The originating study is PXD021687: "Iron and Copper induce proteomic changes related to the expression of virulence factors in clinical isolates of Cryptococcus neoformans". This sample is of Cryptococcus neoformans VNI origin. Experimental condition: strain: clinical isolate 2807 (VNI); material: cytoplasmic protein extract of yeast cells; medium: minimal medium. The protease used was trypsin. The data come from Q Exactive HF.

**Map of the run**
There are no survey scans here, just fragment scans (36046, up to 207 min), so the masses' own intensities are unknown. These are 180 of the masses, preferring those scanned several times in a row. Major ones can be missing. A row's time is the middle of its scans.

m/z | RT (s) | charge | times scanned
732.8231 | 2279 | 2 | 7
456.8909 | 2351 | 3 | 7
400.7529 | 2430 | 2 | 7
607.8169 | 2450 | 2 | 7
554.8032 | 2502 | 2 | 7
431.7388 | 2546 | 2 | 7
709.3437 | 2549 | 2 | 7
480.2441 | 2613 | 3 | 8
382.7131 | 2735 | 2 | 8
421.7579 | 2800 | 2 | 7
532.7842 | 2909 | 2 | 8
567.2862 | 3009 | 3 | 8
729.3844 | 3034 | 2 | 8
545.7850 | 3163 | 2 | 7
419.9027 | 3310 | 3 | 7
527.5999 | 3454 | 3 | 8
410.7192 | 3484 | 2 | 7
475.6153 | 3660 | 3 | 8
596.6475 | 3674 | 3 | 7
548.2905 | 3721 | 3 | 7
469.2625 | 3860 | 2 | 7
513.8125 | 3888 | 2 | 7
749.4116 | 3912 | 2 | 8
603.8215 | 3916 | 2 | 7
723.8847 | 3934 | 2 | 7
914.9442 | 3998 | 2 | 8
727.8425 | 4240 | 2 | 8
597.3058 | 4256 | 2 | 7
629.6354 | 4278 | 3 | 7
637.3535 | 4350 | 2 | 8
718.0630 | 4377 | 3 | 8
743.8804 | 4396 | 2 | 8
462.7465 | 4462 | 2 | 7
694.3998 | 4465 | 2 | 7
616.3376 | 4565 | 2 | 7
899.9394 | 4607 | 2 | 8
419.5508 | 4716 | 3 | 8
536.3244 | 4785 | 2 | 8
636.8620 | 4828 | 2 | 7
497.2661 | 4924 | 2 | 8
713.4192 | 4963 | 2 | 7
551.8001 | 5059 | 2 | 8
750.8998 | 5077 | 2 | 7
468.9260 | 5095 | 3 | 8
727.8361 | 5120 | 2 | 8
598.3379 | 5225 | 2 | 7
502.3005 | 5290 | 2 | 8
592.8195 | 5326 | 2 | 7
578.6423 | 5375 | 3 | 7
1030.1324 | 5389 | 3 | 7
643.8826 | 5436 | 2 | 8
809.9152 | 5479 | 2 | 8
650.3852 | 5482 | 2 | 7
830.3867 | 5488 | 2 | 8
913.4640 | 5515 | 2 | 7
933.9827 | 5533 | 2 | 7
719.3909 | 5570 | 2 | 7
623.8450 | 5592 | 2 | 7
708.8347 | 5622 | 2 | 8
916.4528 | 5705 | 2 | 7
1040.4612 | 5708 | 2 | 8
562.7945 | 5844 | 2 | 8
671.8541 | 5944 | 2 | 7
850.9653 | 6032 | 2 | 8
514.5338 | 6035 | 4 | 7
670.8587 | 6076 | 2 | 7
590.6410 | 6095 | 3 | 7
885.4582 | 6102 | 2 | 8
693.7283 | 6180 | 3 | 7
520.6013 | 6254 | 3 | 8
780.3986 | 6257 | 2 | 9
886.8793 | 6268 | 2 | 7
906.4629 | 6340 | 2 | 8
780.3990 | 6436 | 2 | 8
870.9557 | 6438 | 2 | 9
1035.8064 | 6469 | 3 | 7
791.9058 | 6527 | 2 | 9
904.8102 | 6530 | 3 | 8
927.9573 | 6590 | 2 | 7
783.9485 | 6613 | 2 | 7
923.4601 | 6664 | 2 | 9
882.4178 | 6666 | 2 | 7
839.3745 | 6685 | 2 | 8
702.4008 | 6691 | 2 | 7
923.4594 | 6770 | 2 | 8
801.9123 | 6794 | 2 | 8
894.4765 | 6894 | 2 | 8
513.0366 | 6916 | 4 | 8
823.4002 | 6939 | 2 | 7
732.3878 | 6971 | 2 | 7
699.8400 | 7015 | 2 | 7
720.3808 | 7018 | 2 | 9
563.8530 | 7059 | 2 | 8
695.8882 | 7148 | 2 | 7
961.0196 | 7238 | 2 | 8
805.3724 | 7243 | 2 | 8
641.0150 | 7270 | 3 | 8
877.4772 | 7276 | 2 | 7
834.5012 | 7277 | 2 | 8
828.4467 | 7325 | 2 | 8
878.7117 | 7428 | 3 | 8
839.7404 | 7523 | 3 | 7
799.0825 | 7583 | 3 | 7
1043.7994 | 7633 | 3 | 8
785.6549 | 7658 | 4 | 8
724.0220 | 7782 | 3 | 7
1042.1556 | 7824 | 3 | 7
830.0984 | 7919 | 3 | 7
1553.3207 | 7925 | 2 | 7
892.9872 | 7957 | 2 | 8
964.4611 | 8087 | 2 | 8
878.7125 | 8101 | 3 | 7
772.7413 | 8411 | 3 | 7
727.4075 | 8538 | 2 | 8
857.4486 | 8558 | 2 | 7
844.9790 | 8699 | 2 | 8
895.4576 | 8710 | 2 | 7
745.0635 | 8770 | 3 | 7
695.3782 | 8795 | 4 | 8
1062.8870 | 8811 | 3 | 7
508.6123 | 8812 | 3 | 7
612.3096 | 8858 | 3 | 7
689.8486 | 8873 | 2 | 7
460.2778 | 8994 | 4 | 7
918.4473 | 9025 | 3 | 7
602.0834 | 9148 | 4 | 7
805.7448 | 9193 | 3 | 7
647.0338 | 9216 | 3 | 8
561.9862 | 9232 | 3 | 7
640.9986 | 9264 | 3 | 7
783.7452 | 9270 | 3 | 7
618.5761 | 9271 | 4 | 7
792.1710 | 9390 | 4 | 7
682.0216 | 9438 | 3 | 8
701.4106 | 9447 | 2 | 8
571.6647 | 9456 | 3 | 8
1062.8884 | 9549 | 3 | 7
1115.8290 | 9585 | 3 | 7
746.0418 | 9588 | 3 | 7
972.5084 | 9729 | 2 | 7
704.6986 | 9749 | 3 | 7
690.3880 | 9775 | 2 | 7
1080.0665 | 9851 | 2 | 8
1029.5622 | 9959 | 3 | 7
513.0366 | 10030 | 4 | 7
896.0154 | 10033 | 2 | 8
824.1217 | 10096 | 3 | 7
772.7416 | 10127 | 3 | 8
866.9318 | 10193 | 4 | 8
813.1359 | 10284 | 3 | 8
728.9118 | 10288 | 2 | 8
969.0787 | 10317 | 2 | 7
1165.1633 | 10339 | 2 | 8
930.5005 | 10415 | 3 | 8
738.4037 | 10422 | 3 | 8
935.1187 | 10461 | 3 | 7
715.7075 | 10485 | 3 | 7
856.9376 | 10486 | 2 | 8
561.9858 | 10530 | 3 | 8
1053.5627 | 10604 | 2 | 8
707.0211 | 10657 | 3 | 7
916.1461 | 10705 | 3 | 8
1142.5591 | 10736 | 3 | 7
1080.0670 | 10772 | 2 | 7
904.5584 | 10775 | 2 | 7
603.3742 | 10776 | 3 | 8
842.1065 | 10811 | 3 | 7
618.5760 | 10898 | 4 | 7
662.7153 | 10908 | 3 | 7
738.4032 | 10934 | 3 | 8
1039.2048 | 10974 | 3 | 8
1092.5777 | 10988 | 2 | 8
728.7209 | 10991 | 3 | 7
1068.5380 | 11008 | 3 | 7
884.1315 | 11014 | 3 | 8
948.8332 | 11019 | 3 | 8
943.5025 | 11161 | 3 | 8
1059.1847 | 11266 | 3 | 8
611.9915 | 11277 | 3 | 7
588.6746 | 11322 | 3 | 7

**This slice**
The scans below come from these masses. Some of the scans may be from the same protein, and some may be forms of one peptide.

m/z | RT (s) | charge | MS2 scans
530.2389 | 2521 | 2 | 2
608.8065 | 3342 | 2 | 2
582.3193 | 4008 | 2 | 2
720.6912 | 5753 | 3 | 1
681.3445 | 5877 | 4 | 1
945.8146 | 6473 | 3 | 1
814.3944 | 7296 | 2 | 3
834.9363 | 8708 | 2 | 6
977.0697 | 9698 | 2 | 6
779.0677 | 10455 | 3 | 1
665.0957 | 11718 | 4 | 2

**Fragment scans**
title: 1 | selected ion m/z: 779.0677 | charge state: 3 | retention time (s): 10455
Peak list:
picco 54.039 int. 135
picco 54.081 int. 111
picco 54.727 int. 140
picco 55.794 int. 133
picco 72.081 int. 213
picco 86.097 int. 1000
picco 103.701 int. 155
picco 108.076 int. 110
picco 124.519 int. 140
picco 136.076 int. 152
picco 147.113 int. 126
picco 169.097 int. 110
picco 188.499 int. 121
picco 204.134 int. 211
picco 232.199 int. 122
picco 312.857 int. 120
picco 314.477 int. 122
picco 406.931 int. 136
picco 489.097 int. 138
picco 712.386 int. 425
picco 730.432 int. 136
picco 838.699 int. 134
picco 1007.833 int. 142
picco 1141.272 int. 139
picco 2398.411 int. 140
Sequence: unassigned

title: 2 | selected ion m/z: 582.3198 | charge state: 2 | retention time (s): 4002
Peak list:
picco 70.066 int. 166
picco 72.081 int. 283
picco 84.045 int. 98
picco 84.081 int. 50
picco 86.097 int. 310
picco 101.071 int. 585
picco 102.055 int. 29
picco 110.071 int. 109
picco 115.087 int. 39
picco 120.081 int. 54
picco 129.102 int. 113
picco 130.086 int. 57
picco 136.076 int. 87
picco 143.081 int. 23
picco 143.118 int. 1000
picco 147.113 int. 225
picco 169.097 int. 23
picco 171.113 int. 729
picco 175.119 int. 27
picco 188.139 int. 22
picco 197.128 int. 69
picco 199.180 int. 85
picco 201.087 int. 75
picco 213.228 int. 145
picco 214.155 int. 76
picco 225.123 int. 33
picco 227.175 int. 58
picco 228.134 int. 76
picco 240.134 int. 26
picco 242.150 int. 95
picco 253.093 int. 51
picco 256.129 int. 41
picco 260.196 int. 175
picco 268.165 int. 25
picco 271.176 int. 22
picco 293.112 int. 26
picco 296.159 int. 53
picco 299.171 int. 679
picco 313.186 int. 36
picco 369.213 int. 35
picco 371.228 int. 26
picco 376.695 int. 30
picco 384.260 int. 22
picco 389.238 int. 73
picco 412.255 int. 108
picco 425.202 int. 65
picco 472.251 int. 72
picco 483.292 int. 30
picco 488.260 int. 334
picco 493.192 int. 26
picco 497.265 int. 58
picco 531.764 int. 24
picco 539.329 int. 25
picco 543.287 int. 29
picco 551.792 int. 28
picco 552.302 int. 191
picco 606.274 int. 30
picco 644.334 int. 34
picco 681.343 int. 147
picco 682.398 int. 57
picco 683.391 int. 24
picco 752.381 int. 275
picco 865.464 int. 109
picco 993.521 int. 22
Sequence: AVQLAEYEIK
Match confidence: firm, 99%
Other candidates: none found
Source protein: Serine/threonine-protein phosphatase (CNAG_03706, J9VIH2)
Peak assignments:
* 72.081 = imm(V)
* 84.045 = imm(E-H2O)
* 84.081 = imm(K-NH3)
* 86.097 = imm(L/I)
* 101.071 = imm(Q)
* 102.055 = imm(E)
* 129.102 = y_1-H2O
* 130.086 = y_1-NH3
* 136.076 = imm(Y)
* 143.118 = a_2
* 147.113 = y_1
* 171.113 = b_2
* 201.087 = int AE
* 214.155 = int QL-CO
* 228.134 = int VQ
* 242.150 = int QL
* 260.196 = y_2
* 271.176 = a_3
* 293.112 = int EY
* 299.171 = b_3
* 313.186 = int QLA
* 371.228 = y_3-H2O
* 376.695 = y_6^2+
* 384.260 = a_4
* 389.238 = y_3
* 412.255 = b_4
* 483.292 = b_5
* 488.260 = y_8-H2O^2+
* 493.192 = int AEYE
* 497.265 = y_8^2+
* 552.302 = y_4
* 681.343 = y_5
* 752.381 = y_6
* 865.464 = y_7
* 993.521 = y_8

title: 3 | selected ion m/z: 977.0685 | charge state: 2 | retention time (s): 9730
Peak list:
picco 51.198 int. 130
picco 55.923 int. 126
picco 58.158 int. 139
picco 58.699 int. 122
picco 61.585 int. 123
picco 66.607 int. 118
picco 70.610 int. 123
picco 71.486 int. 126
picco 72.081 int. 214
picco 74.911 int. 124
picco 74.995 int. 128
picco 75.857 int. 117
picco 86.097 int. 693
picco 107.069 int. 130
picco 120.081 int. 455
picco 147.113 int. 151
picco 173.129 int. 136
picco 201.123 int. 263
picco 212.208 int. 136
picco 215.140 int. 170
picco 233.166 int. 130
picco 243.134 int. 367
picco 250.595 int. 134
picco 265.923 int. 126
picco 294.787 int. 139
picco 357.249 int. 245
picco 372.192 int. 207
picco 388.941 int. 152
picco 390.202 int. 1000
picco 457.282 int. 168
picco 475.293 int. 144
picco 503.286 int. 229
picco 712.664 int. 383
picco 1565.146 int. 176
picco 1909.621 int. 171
Sequence: EIFISQPILLELEAPIK
Match confidence: good, 90%
Other candidates: none found
Source protein: Serine/threonine-protein phosphatase (CNAG_03706, J9VIH2)
Peak assignments:
* 86.097 = imm(L/I)
* 120.081 = imm(F)
* 147.113 = y_1
* 173.129 = int IS-CO
* 201.123 = int IS
* 215.140 = a_2
* 243.134 = b_2
* 357.249 = y_3
* 372.192 = b_3-H2O
* 390.202 = b_3
* 475.293 = a_4
* 503.286 = b_4

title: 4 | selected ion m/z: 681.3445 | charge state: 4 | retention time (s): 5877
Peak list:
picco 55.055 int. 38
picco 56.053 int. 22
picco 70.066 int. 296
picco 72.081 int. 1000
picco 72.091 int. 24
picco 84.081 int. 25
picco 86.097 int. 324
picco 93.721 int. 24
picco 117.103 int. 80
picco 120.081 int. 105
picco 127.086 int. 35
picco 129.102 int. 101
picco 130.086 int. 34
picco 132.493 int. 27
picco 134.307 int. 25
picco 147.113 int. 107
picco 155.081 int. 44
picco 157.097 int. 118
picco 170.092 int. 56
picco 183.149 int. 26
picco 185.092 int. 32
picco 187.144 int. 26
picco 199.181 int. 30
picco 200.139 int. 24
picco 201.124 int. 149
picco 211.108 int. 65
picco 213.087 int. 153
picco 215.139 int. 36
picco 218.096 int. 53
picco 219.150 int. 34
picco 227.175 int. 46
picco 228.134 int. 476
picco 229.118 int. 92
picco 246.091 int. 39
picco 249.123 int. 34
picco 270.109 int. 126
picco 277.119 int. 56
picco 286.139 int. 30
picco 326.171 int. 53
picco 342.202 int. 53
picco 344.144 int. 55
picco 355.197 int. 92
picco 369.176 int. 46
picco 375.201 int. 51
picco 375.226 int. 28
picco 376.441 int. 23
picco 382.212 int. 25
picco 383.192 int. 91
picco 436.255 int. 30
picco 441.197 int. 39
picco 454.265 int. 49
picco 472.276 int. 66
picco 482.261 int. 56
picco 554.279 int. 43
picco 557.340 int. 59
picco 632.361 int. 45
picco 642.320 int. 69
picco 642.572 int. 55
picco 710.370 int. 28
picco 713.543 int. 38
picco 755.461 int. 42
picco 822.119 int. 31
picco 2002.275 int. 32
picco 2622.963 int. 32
Sequence: VGPDIDILSTSAVHQSC(+57.02)PHVDFSLK
Match confidence: tentative, 60%
Other candidates: something else [tentative, 40%]
Source protein: Nicotinate-nucleotide pyrophosphorylase [carboxylating] (CNAG_02779, J9VIB9), if the peptide is right
Peak assignments:
* 70.066 = imm(P)
* 72.081 = imm(V)
* 84.081 = imm(K-NH3)
* 86.097 = imm(L/I)
* 120.081 = imm(F)
* 127.086 = int GP-CO
* 129.102 = a_2
* 130.086 = y_1-NH3
* 147.113 = y_1
* 155.081 = int GP
* 157.097 = b_2
* 185.092 = int PD-CO
* 199.181 = int IL-CO
* 201.124 = int LS
* 213.087 = int PD
* 227.175 = int IL
* 229.118 = int DI
* 270.109 = int GPD
* 326.171 = int PDI
* 342.202 = int IDI
* 344.144 = int DID
* 369.176 = b_4
* 383.192 = int GPDI
* 441.197 = int PDID
* 454.265 = a_5
* 482.261 = b_5
* 554.279 = int PDIDI
* 642.320 = y_23^4+
* 642.572 = y_23^4+ M+1
* 710.370 = b_7

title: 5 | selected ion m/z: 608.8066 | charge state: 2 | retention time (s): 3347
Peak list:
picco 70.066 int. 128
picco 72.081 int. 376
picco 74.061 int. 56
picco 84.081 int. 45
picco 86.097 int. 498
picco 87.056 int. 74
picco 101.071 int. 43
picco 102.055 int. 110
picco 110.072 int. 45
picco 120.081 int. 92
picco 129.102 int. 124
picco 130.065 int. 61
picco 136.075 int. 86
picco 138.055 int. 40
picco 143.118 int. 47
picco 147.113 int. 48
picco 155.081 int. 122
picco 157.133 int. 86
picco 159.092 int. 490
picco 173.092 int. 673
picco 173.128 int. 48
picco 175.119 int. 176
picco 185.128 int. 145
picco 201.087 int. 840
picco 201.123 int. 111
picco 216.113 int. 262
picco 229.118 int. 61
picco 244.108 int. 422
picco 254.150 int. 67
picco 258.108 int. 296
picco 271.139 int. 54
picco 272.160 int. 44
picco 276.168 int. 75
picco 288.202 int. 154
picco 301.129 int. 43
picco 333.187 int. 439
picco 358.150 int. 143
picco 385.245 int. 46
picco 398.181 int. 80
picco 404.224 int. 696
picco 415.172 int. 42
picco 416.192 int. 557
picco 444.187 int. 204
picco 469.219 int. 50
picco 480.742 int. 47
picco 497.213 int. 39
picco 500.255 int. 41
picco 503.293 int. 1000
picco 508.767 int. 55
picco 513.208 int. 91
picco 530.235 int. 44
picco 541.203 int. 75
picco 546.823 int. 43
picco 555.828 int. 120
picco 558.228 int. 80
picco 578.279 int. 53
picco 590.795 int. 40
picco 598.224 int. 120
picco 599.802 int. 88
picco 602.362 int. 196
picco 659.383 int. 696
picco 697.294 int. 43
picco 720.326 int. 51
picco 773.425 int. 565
Sequence: AEGWNGVVAGTR
Match confidence: firm, 99%
Other candidates: none found
Source protein: Nicotinate-nucleotide pyrophosphorylase [carboxylating] (CNAG_02779, J9VIB9)
Peak assignments:
* 72.081 = imm(V)
* 74.061 = imm(T)
* 87.056 = imm(N)
* 102.055 = imm(E)
* 159.092 = imm(W)
* 173.092 = a_2
* 175.119 = y_1
* 201.087 = b_2
* 216.113 = int GW-CO
* 244.108 = int GW
* 258.108 = b_3
* 271.139 = int NGV
* 276.168 = y_2
* 301.129 = int WN
* 333.187 = y_3
* 358.150 = int GWN
* 404.224 = y_4
* 415.172 = int GWNG
* 416.192 = a_4
* 444.187 = b_4
* 500.255 = y_10-NH3^2+
* 503.293 = y_5
* 508.767 = y_10^2+
* 530.235 = a_5
* 541.203 = b_5-NH3
* 558.228 = b_5
* 598.224 = b_6-NH3
* 599.802 = p-H2O^2+
* 602.362 = y_6
* 659.383 = y_7
* 697.294 = b_7-NH3
* 773.425 = y_8

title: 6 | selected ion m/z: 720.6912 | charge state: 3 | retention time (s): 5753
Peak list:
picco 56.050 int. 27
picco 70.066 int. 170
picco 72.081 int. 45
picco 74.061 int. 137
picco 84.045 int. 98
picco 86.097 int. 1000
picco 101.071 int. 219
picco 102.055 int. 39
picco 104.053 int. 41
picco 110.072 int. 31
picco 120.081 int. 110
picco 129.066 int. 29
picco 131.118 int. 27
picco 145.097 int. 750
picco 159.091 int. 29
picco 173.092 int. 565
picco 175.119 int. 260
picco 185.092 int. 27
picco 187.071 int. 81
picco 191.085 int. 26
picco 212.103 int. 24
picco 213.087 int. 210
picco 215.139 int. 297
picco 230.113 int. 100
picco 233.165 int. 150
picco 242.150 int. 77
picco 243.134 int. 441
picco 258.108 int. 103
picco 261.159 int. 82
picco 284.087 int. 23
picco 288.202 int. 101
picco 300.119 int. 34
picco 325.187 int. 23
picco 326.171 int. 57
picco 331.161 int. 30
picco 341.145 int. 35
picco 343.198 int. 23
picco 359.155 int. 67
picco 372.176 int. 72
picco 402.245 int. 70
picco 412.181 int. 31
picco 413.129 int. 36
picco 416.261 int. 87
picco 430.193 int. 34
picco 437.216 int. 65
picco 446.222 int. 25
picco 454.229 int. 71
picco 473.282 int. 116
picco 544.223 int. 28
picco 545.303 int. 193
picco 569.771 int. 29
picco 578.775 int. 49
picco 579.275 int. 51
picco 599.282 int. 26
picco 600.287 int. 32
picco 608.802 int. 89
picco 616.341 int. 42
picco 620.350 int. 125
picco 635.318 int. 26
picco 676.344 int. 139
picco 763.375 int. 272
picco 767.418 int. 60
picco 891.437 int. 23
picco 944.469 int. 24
Sequence: IFTMHGGLSPDLQSMEQIR
Match confidence: firm, 99%
Other candidates: none found
Source protein: Serine/threonine-protein phosphatase (CNAG_03706, J9VIH2)
Peak assignments:
* 70.066 = imm(P)
* 74.061 = imm(T)
* 84.045 = imm(E-H2O)
* 86.097 = imm(L/I)
* 101.071 = imm(Q)
* 102.055 = imm(E)
* 104.053 = imm(M)
* 110.072 = imm(H)
* 120.081 = imm(F)
* 175.119 = y_1
* 185.092 = int SP
* 213.087 = int PD
* 230.113 = int EQ-CO
* 233.165 = a_2
* 242.150 = int LQ
* 258.108 = int EQ
* 261.159 = b_2
* 288.202 = y_2
* 300.119 = int SPD
* 326.171 = int PDL
* 416.261 = y_3
* 437.216 = y_7-H2O^2+
* 446.222 = y_7^2+
* 454.229 = int PDLQ
* 545.303 = y_4
* 569.771 = b_11-H2O^2+
* 578.775 = b_11^2+
* 579.275 = b_11^2+ M+1
* 600.287 = y_10-NH3^2+
* 608.802 = y_10^2+
* 635.318 = b_12^2+
* 676.344 = y_5
* 763.375 = y_6
* 891.437 = y_7
* 944.469 = b_9
Another precursor seems to contribute: LEEGDEFFANLR (2+, m/z 720.34): b_2 243.134, b_3 372.176, y_3 402.245, y_4 473.282, b_5 544.223, y_5 620.350, y_6 767.418

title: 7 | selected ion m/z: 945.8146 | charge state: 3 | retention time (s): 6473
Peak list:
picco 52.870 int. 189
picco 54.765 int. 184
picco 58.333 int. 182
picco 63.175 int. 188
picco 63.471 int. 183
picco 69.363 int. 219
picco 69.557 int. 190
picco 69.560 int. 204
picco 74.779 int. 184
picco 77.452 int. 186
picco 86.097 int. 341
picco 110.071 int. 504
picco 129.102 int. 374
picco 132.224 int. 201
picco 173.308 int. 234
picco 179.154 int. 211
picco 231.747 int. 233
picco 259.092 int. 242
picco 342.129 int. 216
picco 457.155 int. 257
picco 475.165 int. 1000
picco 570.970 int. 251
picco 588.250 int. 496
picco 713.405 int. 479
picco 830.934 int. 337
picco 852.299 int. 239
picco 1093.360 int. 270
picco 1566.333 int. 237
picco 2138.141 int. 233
Sequence: (+42.01)-SETDLKPGQNLAHLLPSSWSTEVQR
Match confidence: tentative, 60%
Other candidates: something else [tentative, 40%]
Source protein: Nicotinate-nucleotide pyrophosphorylase [carboxylating] (CNAG_02779, J9VIB9), if the peptide is right
Peak assignments:
* 86.097 = imm(L/I)
* 110.071 = imm(H)
* 259.092 = b_2
* 342.129 = b_3-H2O
* 457.155 = b_4-H2O
* 475.165 = b_4
* 588.250 = b_5

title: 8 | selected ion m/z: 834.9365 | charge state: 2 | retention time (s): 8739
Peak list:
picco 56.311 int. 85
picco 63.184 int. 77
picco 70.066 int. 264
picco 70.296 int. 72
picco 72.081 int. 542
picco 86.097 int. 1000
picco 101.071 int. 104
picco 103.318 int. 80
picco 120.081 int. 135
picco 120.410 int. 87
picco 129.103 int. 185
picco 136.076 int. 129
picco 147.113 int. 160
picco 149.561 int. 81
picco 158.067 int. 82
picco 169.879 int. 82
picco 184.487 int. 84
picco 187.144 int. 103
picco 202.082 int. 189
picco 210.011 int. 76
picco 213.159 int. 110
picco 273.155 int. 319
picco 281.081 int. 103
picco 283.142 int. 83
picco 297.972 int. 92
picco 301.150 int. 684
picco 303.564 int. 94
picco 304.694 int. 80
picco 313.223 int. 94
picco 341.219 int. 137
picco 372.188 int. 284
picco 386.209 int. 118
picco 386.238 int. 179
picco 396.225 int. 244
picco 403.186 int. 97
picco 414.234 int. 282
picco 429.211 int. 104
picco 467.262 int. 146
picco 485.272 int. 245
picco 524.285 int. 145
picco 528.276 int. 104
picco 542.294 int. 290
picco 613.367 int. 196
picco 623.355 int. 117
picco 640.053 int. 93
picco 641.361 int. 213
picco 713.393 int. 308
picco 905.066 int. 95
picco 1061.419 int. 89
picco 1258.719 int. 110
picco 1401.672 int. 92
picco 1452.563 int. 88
Sequence: SGGVLAGVPFFDEVFK
Match confidence: good, 90%
Other candidates: none found
Source protein: Nicotinate-nucleotide pyrophosphorylase [carboxylating] (CNAG_02779, J9VIB9)
Peak assignments:
* 70.066 = imm(P)
* 72.081 = imm(V)
* 86.097 = imm(L/I)
* 120.081 = imm(F)
* 129.103 = y_1-H2O
* 147.113 = y_1
* 202.082 = b_3
* 213.159 = int VL
* 273.155 = a_4
* 283.142 = b_4-H2O
* 301.150 = b_4
* 341.219 = int GVLA
* 386.238 = a_5
* 396.225 = b_5-H2O
* 414.234 = b_5
* 467.262 = b_6-H2O
* 485.272 = b_6
* 524.285 = b_7-H2O
* 542.294 = b_7
* 613.367 = a_8
* 623.355 = b_8-H2O
* 641.361 = b_8

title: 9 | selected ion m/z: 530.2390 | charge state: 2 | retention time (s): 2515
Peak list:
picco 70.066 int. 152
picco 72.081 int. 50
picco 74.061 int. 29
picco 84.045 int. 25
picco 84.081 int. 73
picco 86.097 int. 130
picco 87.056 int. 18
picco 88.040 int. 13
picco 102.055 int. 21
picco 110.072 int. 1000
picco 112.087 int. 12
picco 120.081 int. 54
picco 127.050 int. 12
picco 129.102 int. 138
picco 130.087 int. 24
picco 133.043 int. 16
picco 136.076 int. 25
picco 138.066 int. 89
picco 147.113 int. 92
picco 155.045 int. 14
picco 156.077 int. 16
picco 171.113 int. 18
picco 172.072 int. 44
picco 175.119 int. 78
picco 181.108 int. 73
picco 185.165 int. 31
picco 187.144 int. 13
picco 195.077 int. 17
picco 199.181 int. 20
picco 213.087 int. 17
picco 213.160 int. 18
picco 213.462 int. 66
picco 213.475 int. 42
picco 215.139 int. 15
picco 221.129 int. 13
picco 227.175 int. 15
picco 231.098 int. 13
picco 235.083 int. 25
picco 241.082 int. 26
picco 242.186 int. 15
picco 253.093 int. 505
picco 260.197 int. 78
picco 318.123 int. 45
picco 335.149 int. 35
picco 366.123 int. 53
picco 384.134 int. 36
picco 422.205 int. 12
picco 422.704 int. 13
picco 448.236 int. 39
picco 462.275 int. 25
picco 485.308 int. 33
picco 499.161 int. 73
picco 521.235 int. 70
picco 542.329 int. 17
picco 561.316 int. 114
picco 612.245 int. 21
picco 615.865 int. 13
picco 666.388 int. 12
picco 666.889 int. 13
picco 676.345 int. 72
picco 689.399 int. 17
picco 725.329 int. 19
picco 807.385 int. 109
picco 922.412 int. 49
Sequence: HDMDLIC(+57.02)R
Match confidence: firm, 99%
Other candidates: none found
Source protein: Serine/threonine-protein phosphatase (CNAG_03706, J9VIH2)
Peak assignments:
* 86.097 = imm(L/I)
* 88.040 = imm(D)
* 110.072 = imm(H)
* 112.087 = imm(R-NH3)
* 133.043 = imm(C(cam))
* 175.119 = y_1
* 199.181 = int LI-CO
* 227.175 = int LI
* 235.083 = b_2-H2O
* 241.082 = b_4-H2O^2+
* 253.093 = b_2
* 318.123 = y_2-NH3
* 335.149 = y_2
* 366.123 = b_3-H2O
* 384.134 = b_3
* 448.236 = y_3
* 499.161 = b_4
* 521.235 = p-H2O^2+
* 561.316 = y_4
* 612.245 = b_5
* 676.345 = y_5
* 725.329 = b_6
* 807.385 = y_6
* 922.412 = y_7

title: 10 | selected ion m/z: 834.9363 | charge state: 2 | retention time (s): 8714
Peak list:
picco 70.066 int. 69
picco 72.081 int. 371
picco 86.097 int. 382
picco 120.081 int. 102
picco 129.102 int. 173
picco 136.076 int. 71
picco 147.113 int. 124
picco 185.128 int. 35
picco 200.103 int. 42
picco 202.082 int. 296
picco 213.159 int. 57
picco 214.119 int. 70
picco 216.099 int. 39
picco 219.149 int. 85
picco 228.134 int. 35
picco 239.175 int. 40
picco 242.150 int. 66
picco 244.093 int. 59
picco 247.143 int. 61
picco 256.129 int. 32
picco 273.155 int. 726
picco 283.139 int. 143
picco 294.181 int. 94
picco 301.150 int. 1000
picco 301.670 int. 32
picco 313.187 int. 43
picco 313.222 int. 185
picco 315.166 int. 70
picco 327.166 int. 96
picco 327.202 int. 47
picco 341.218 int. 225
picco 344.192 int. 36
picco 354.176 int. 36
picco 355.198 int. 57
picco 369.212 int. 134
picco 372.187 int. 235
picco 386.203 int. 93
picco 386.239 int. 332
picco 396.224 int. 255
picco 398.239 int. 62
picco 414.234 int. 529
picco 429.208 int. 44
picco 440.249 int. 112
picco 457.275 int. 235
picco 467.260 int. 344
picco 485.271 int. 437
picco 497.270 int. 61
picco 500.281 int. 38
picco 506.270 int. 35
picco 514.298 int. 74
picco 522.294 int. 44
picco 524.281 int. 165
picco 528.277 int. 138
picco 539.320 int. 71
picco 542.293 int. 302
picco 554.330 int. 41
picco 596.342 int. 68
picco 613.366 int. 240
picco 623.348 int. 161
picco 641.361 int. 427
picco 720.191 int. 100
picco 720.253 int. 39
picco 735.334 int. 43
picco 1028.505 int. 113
Same precursor as scan 8 and at about the same time. Recurring here: that scan's b_3, b_4, b_5, b_6, b_7, b_8 and y_1.
Sequence: SGGVLAGVPFFDEVFK
Match confidence: firm, 99%
Other candidates: none found
Source protein: Nicotinate-nucleotide pyrophosphorylase [carboxylating] (CNAG_02779, J9VIB9)
Peak assignments:
* 70.066 = imm(P)
* 72.081 = imm(V)
* 86.097 = imm(L/I)
* 120.081 = imm(F)
* 129.102 = y_1-H2O
* 147.113 = y_1
* 185.128 = int LA
* 202.082 = b_3
* 213.159 = int VL
* 214.119 = int GGV
* 219.149 = int VF-CO
* 228.134 = int AGV
* 242.150 = int LAG
* 247.143 = int VF
* 273.155 = a_4
* 283.139 = b_4-H2O
* 294.181 = y_2
* 301.150 = b_4
* 327.202 = int GGVL
* 341.218 = int GVLA
* 386.239 = a_5
* 396.224 = b_5-H2O
* 414.234 = b_5
* 457.275 = a_6
* 467.260 = b_6-H2O
* 485.271 = b_6
* 514.298 = a_7
* 522.294 = y_4
* 524.281 = b_7-H2O
* 542.293 = b_7
* 613.366 = a_8
* 623.348 = b_8-H2O
* 641.361 = b_8
* 735.334 = int PFFDEV
* 1028.505 = y_8

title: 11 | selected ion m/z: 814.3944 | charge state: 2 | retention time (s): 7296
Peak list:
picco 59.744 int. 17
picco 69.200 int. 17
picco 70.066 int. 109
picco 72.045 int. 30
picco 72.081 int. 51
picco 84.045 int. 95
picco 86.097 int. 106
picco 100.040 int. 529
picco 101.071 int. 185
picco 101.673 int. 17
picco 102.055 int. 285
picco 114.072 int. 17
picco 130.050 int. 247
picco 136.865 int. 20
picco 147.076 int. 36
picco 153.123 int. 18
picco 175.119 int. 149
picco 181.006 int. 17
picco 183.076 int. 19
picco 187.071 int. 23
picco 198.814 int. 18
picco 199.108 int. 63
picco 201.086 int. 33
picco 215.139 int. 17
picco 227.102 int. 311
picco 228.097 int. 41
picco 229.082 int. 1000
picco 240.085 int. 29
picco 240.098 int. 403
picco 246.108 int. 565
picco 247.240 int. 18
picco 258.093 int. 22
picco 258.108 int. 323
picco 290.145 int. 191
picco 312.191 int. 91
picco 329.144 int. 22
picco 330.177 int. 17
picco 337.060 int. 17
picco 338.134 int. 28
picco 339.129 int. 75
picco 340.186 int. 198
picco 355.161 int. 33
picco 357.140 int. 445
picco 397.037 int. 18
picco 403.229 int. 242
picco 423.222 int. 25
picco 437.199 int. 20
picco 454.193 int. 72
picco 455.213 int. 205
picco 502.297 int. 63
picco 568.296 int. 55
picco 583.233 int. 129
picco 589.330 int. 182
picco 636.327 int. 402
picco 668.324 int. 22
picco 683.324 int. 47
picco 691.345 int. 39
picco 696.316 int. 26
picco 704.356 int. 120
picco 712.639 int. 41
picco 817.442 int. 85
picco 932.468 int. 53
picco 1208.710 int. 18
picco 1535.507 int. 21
Sequence: (+42.01)-GEQPEIDLDSVIDR
Match confidence: firm, 99%
Other candidates: none found
Source protein: Serine/threonine-protein phosphatase (CNAG_03706, J9VIH2)
Peak assignments:
* 70.066 = imm(P)
* 72.045 = a_1
* 72.081 = imm(V)
* 84.045 = imm(E-H2O)
* 86.097 = imm(L/I)
* 100.040 = b_1
* 101.071 = imm(Q)
* 102.055 = imm(E)
* 175.119 = y_1
* 199.108 = int PE-CO
* 201.086 = a_2
* 227.102 = int PE
* 229.082 = b_2
* 240.098 = int EQ-H2O
* 258.108 = int EQ
* 290.145 = y_2
* 329.144 = a_3
* 339.129 = b_3-H2O
* 340.186 = int PEI
* 355.161 = int EQP
* 357.140 = b_3
* 403.229 = y_3
* 454.193 = b_4
* 455.213 = int PEID
* 502.297 = y_4
* 568.296 = int PEIDL
* 583.233 = b_5
* 589.330 = y_5
* 636.327 = y_11^2+
* 668.324 = a_6
* 683.324 = int PEIDLD
* 691.345 = y_12-H2O^2+
* 696.316 = b_6
* 704.356 = y_6
* 817.442 = y_7
* 932.468 = y_8

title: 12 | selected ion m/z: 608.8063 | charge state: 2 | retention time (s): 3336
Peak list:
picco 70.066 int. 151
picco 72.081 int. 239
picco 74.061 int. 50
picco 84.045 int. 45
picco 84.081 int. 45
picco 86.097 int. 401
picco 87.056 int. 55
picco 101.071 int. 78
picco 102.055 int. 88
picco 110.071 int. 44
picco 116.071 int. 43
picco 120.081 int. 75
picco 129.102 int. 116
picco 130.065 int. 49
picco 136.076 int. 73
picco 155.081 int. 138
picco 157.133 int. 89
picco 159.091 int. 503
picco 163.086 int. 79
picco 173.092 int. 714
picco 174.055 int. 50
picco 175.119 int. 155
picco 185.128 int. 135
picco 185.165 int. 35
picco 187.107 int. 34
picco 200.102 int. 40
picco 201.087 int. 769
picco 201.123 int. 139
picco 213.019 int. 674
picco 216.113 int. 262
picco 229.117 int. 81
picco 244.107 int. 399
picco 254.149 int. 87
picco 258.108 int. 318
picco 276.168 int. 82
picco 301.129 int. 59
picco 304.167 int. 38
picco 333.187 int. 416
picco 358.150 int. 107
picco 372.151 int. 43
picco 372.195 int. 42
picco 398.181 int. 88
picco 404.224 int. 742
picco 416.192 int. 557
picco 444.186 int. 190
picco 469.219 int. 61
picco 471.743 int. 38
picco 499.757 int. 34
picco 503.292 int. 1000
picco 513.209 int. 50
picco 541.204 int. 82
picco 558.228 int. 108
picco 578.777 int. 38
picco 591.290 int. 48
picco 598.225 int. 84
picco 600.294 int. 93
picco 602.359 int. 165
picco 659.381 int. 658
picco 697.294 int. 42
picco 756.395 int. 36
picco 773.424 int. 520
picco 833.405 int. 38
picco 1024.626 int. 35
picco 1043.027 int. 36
Same precursor as scan 5 and at about the same time. Shared peaks include that scan's y_1, y_2, y_3, y_4, y_5, y_6, y_7 and y_8.
Sequence: AEGWNGVVAGTR
Match confidence: firm, 99%
Other candidates: none found
Source protein: Nicotinate-nucleotide pyrophosphorylase [carboxylating] (CNAG_02779, J9VIB9)
Peak assignments:
* 72.081 = imm(V)
* 74.061 = imm(T)
* 84.045 = imm(E-H2O)
* 87.056 = imm(N)
* 102.055 = imm(E)
* 159.091 = imm(W)
* 173.092 = a_2
* 175.119 = y_1
* 201.087 = b_2
* 216.113 = int GW-CO
* 244.107 = int GW
* 258.108 = b_3
* 276.168 = y_2
* 301.129 = int WN
* 333.187 = y_3
* 358.150 = int GWN
* 404.224 = y_4
* 416.192 = a_4
* 444.186 = b_4
* 471.743 = y_9-NH3^2+
* 499.757 = y_10-H2O^2+
* 503.292 = y_5
* 541.204 = b_5-NH3
* 558.228 = b_5
* 598.225 = b_6-NH3
* 600.294 = p-NH3^2+
* 602.359 = y_6
* 659.381 = y_7
* 697.294 = b_7-NH3
* 756.395 = y_8-NH3
* 773.424 = y_8

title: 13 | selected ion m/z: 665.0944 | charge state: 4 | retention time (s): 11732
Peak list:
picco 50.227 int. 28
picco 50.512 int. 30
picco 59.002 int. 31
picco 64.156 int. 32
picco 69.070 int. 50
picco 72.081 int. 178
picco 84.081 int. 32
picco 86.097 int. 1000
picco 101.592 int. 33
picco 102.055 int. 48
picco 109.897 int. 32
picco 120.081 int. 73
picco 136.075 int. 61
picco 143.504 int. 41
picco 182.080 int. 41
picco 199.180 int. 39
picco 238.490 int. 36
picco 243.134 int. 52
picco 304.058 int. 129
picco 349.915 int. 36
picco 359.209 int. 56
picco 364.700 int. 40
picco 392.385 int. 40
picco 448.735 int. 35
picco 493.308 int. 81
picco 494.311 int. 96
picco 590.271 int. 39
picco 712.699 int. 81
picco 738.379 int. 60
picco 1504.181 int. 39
Sequence: unidentified

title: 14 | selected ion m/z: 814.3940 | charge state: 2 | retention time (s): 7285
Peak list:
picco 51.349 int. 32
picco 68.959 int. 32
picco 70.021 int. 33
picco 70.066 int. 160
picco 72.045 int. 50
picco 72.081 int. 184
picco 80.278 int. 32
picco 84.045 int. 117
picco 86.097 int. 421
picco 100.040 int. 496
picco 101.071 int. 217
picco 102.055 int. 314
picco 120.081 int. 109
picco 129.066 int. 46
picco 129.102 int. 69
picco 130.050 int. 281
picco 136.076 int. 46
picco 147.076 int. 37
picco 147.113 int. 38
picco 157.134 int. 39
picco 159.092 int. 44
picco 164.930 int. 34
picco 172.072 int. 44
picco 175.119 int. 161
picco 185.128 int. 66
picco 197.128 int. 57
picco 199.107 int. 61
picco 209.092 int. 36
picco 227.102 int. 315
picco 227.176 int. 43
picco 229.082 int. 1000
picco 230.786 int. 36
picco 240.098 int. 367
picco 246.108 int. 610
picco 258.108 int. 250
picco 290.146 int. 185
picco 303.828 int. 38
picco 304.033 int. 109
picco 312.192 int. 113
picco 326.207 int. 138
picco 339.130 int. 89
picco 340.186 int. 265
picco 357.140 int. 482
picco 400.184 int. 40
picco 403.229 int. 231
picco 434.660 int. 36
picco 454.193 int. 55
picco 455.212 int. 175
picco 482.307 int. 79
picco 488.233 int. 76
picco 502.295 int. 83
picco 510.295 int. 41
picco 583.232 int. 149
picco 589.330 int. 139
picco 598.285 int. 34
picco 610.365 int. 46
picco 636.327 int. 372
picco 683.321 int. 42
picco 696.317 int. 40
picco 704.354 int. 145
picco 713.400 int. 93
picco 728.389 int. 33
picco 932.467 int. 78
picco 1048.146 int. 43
Same precursor as scan 11 and at about the same time. Shared peaks include scan 11's y_1, y_2, y_3, y_4, y_5, y_6, y_8 and y_11^2+.
Sequence: (+42.01)-GEQPEIDLDSVIDR
Match confidence: firm, 99%
Other candidates: none found
Source protein: Serine/threonine-protein phosphatase (CNAG_03706, J9VIH2)
Peak assignments:
* 70.066 = imm(P)
* 72.045 = a_1
* 72.081 = imm(V)
* 84.045 = imm(E-H2O)
* 86.097 = imm(L/I)
* 100.040 = b_1
* 101.071 = imm(Q)
* 102.055 = imm(E)
* 175.119 = y_1
* 199.107 = int PE-CO
* 209.092 = int PE-H2O
* 227.102 = int PE
* 229.082 = b_2
* 240.098 = int EQ-H2O
* 258.108 = int EQ
* 290.146 = y_2
* 339.130 = b_3-H2O
* 340.186 = int PEI
* 357.140 = b_3
* 403.229 = y_3
* 454.193 = b_4
* 455.212 = int PEID
* 502.295 = y_4
* 583.232 = b_5
* 589.330 = y_5
* 636.327 = y_11^2+
* 683.321 = int PEIDLD
* 696.317 = b_6
* 704.354 = y_6
* 932.467 = y_8

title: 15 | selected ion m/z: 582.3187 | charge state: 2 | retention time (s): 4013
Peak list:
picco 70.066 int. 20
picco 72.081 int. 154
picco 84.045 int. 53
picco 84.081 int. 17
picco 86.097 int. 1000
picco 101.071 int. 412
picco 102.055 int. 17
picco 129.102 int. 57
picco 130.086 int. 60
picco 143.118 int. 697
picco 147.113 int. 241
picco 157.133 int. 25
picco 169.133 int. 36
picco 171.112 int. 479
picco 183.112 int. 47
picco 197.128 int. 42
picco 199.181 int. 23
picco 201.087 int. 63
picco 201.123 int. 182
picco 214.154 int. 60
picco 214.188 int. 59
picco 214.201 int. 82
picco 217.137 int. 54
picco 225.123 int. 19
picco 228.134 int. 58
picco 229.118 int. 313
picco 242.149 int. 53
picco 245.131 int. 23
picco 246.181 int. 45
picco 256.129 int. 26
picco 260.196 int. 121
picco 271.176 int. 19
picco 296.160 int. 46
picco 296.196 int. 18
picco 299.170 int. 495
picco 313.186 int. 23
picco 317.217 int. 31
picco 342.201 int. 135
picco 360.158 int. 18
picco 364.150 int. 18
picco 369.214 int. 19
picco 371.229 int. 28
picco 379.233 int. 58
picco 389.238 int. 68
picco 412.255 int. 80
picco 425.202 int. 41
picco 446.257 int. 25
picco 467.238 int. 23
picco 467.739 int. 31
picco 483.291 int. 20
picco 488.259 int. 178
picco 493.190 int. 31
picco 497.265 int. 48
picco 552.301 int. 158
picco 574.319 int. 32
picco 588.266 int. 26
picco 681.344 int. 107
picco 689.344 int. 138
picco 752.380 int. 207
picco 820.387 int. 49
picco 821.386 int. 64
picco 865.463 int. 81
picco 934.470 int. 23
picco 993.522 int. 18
Same precursor as scan 2 and at about the same time. Recurring here: that scan's y_2, y_3, y_4, y_5, y_6, y_7, y_8 and y_8^2+.
Sequence: AVQLAEYEIK
Match confidence: firm, 99%
Other candidates: none found
Source protein: Serine/threonine-protein phosphatase (CNAG_03706, J9VIH2)
Peak assignments:
* 72.081 = imm(V)
* 84.045 = imm(E-H2O)
* 84.081 = imm(K-NH3)
* 86.097 = imm(L/I)
* 101.071 = imm(Q)
* 102.055 = imm(E)
* 129.102 = y_1-H2O
* 130.086 = y_1-NH3
* 143.118 = a_2
* 147.113 = y_1
* 171.112 = b_2
* 201.087 = int AE
* 214.154 = int QL-CO
* 228.134 = int VQ
* 242.149 = int QL
* 260.196 = y_2
* 271.176 = a_3
* 299.170 = b_3
* 313.186 = int QLA
* 364.150 = int AEY
* 371.229 = y_3-H2O
* 389.238 = y_3
* 412.255 = b_4
* 483.291 = b_5
* 488.259 = y_8-H2O^2+
* 493.190 = int AEYE
* 497.265 = y_8^2+
* 552.301 = y_4
* 681.344 = y_5
* 752.380 = y_6
* 865.463 = y_7
* 993.522 = y_8
Another precursor seems to contribute: LDLMDQEAVK (2+, m/z 581.29): b_2 229.118, y_2 246.181, y_3 317.217, b_3 342.201, y_4 446.257, y_5 574.319, b_5 588.266, y_6 689.344, y_7 820.387

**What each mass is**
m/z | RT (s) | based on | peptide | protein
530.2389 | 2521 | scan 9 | HDMDLIC(+57.02)R | Serine/threonine-protein phosphatase (J9VIH2)
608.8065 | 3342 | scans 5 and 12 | AEGWNGVVAGTR | Nicotinate-nucleotide pyrophosphorylase [carboxylating] (J9VIB9)
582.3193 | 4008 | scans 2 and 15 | AVQLAEYEIK | Serine/threonine-protein phosphatase (J9VIH2)
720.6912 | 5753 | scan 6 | IFTMHGGLSPDLQSMEQIR | Serine/threonine-protein phosphatase (J9VIH2)
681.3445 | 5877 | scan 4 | VGPDIDILSTSAVHQSC(+57.02)PHVDFSLK (uncertain) | Nicotinate-nucleotide pyrophosphorylase [carboxylating] (J9VIB9), if the peptide is right
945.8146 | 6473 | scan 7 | (+42.01)-SETDLKPGQNLAHLLPSSWSTEVQR (uncertain) | Nicotinate-nucleotide pyrophosphorylase [carboxylating] (J9VIB9), if the peptide is right
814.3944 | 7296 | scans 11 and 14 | (+42.01)-GEQPEIDLDSVIDR | Serine/threonine-protein phosphatase (J9VIH2)
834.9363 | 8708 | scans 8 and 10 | SGGVLAGVPFFDEVFK | Nicotinate-nucleotide pyrophosphorylase [carboxylating] (J9VIB9)
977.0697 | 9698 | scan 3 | EIFISQPILLELEAPIK | Serine/threonine-protein phosphatase (J9VIH2)
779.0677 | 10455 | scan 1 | unknown | -
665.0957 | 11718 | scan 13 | unknown | -

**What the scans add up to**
- Scans 2, 3, 6, 9, 11, 14 and 15: 5 peptides of Serine/threonine-protein phosphatase (CNAG_03706, J9VIH2). These scans cover residues 2-15, 27-36, 44-60, 169-187 and 239-246 of its 314 residues.
- Scans 5, 8, 10 and 12: 2 peptides of Nicotinate-nucleotide pyrophosphorylase [carboxylating] (CNAG_02779, J9VIB9). These scans cover residues 55-70 and 134-145 of its 301 residues. Scans 4 and 7 may belong here too.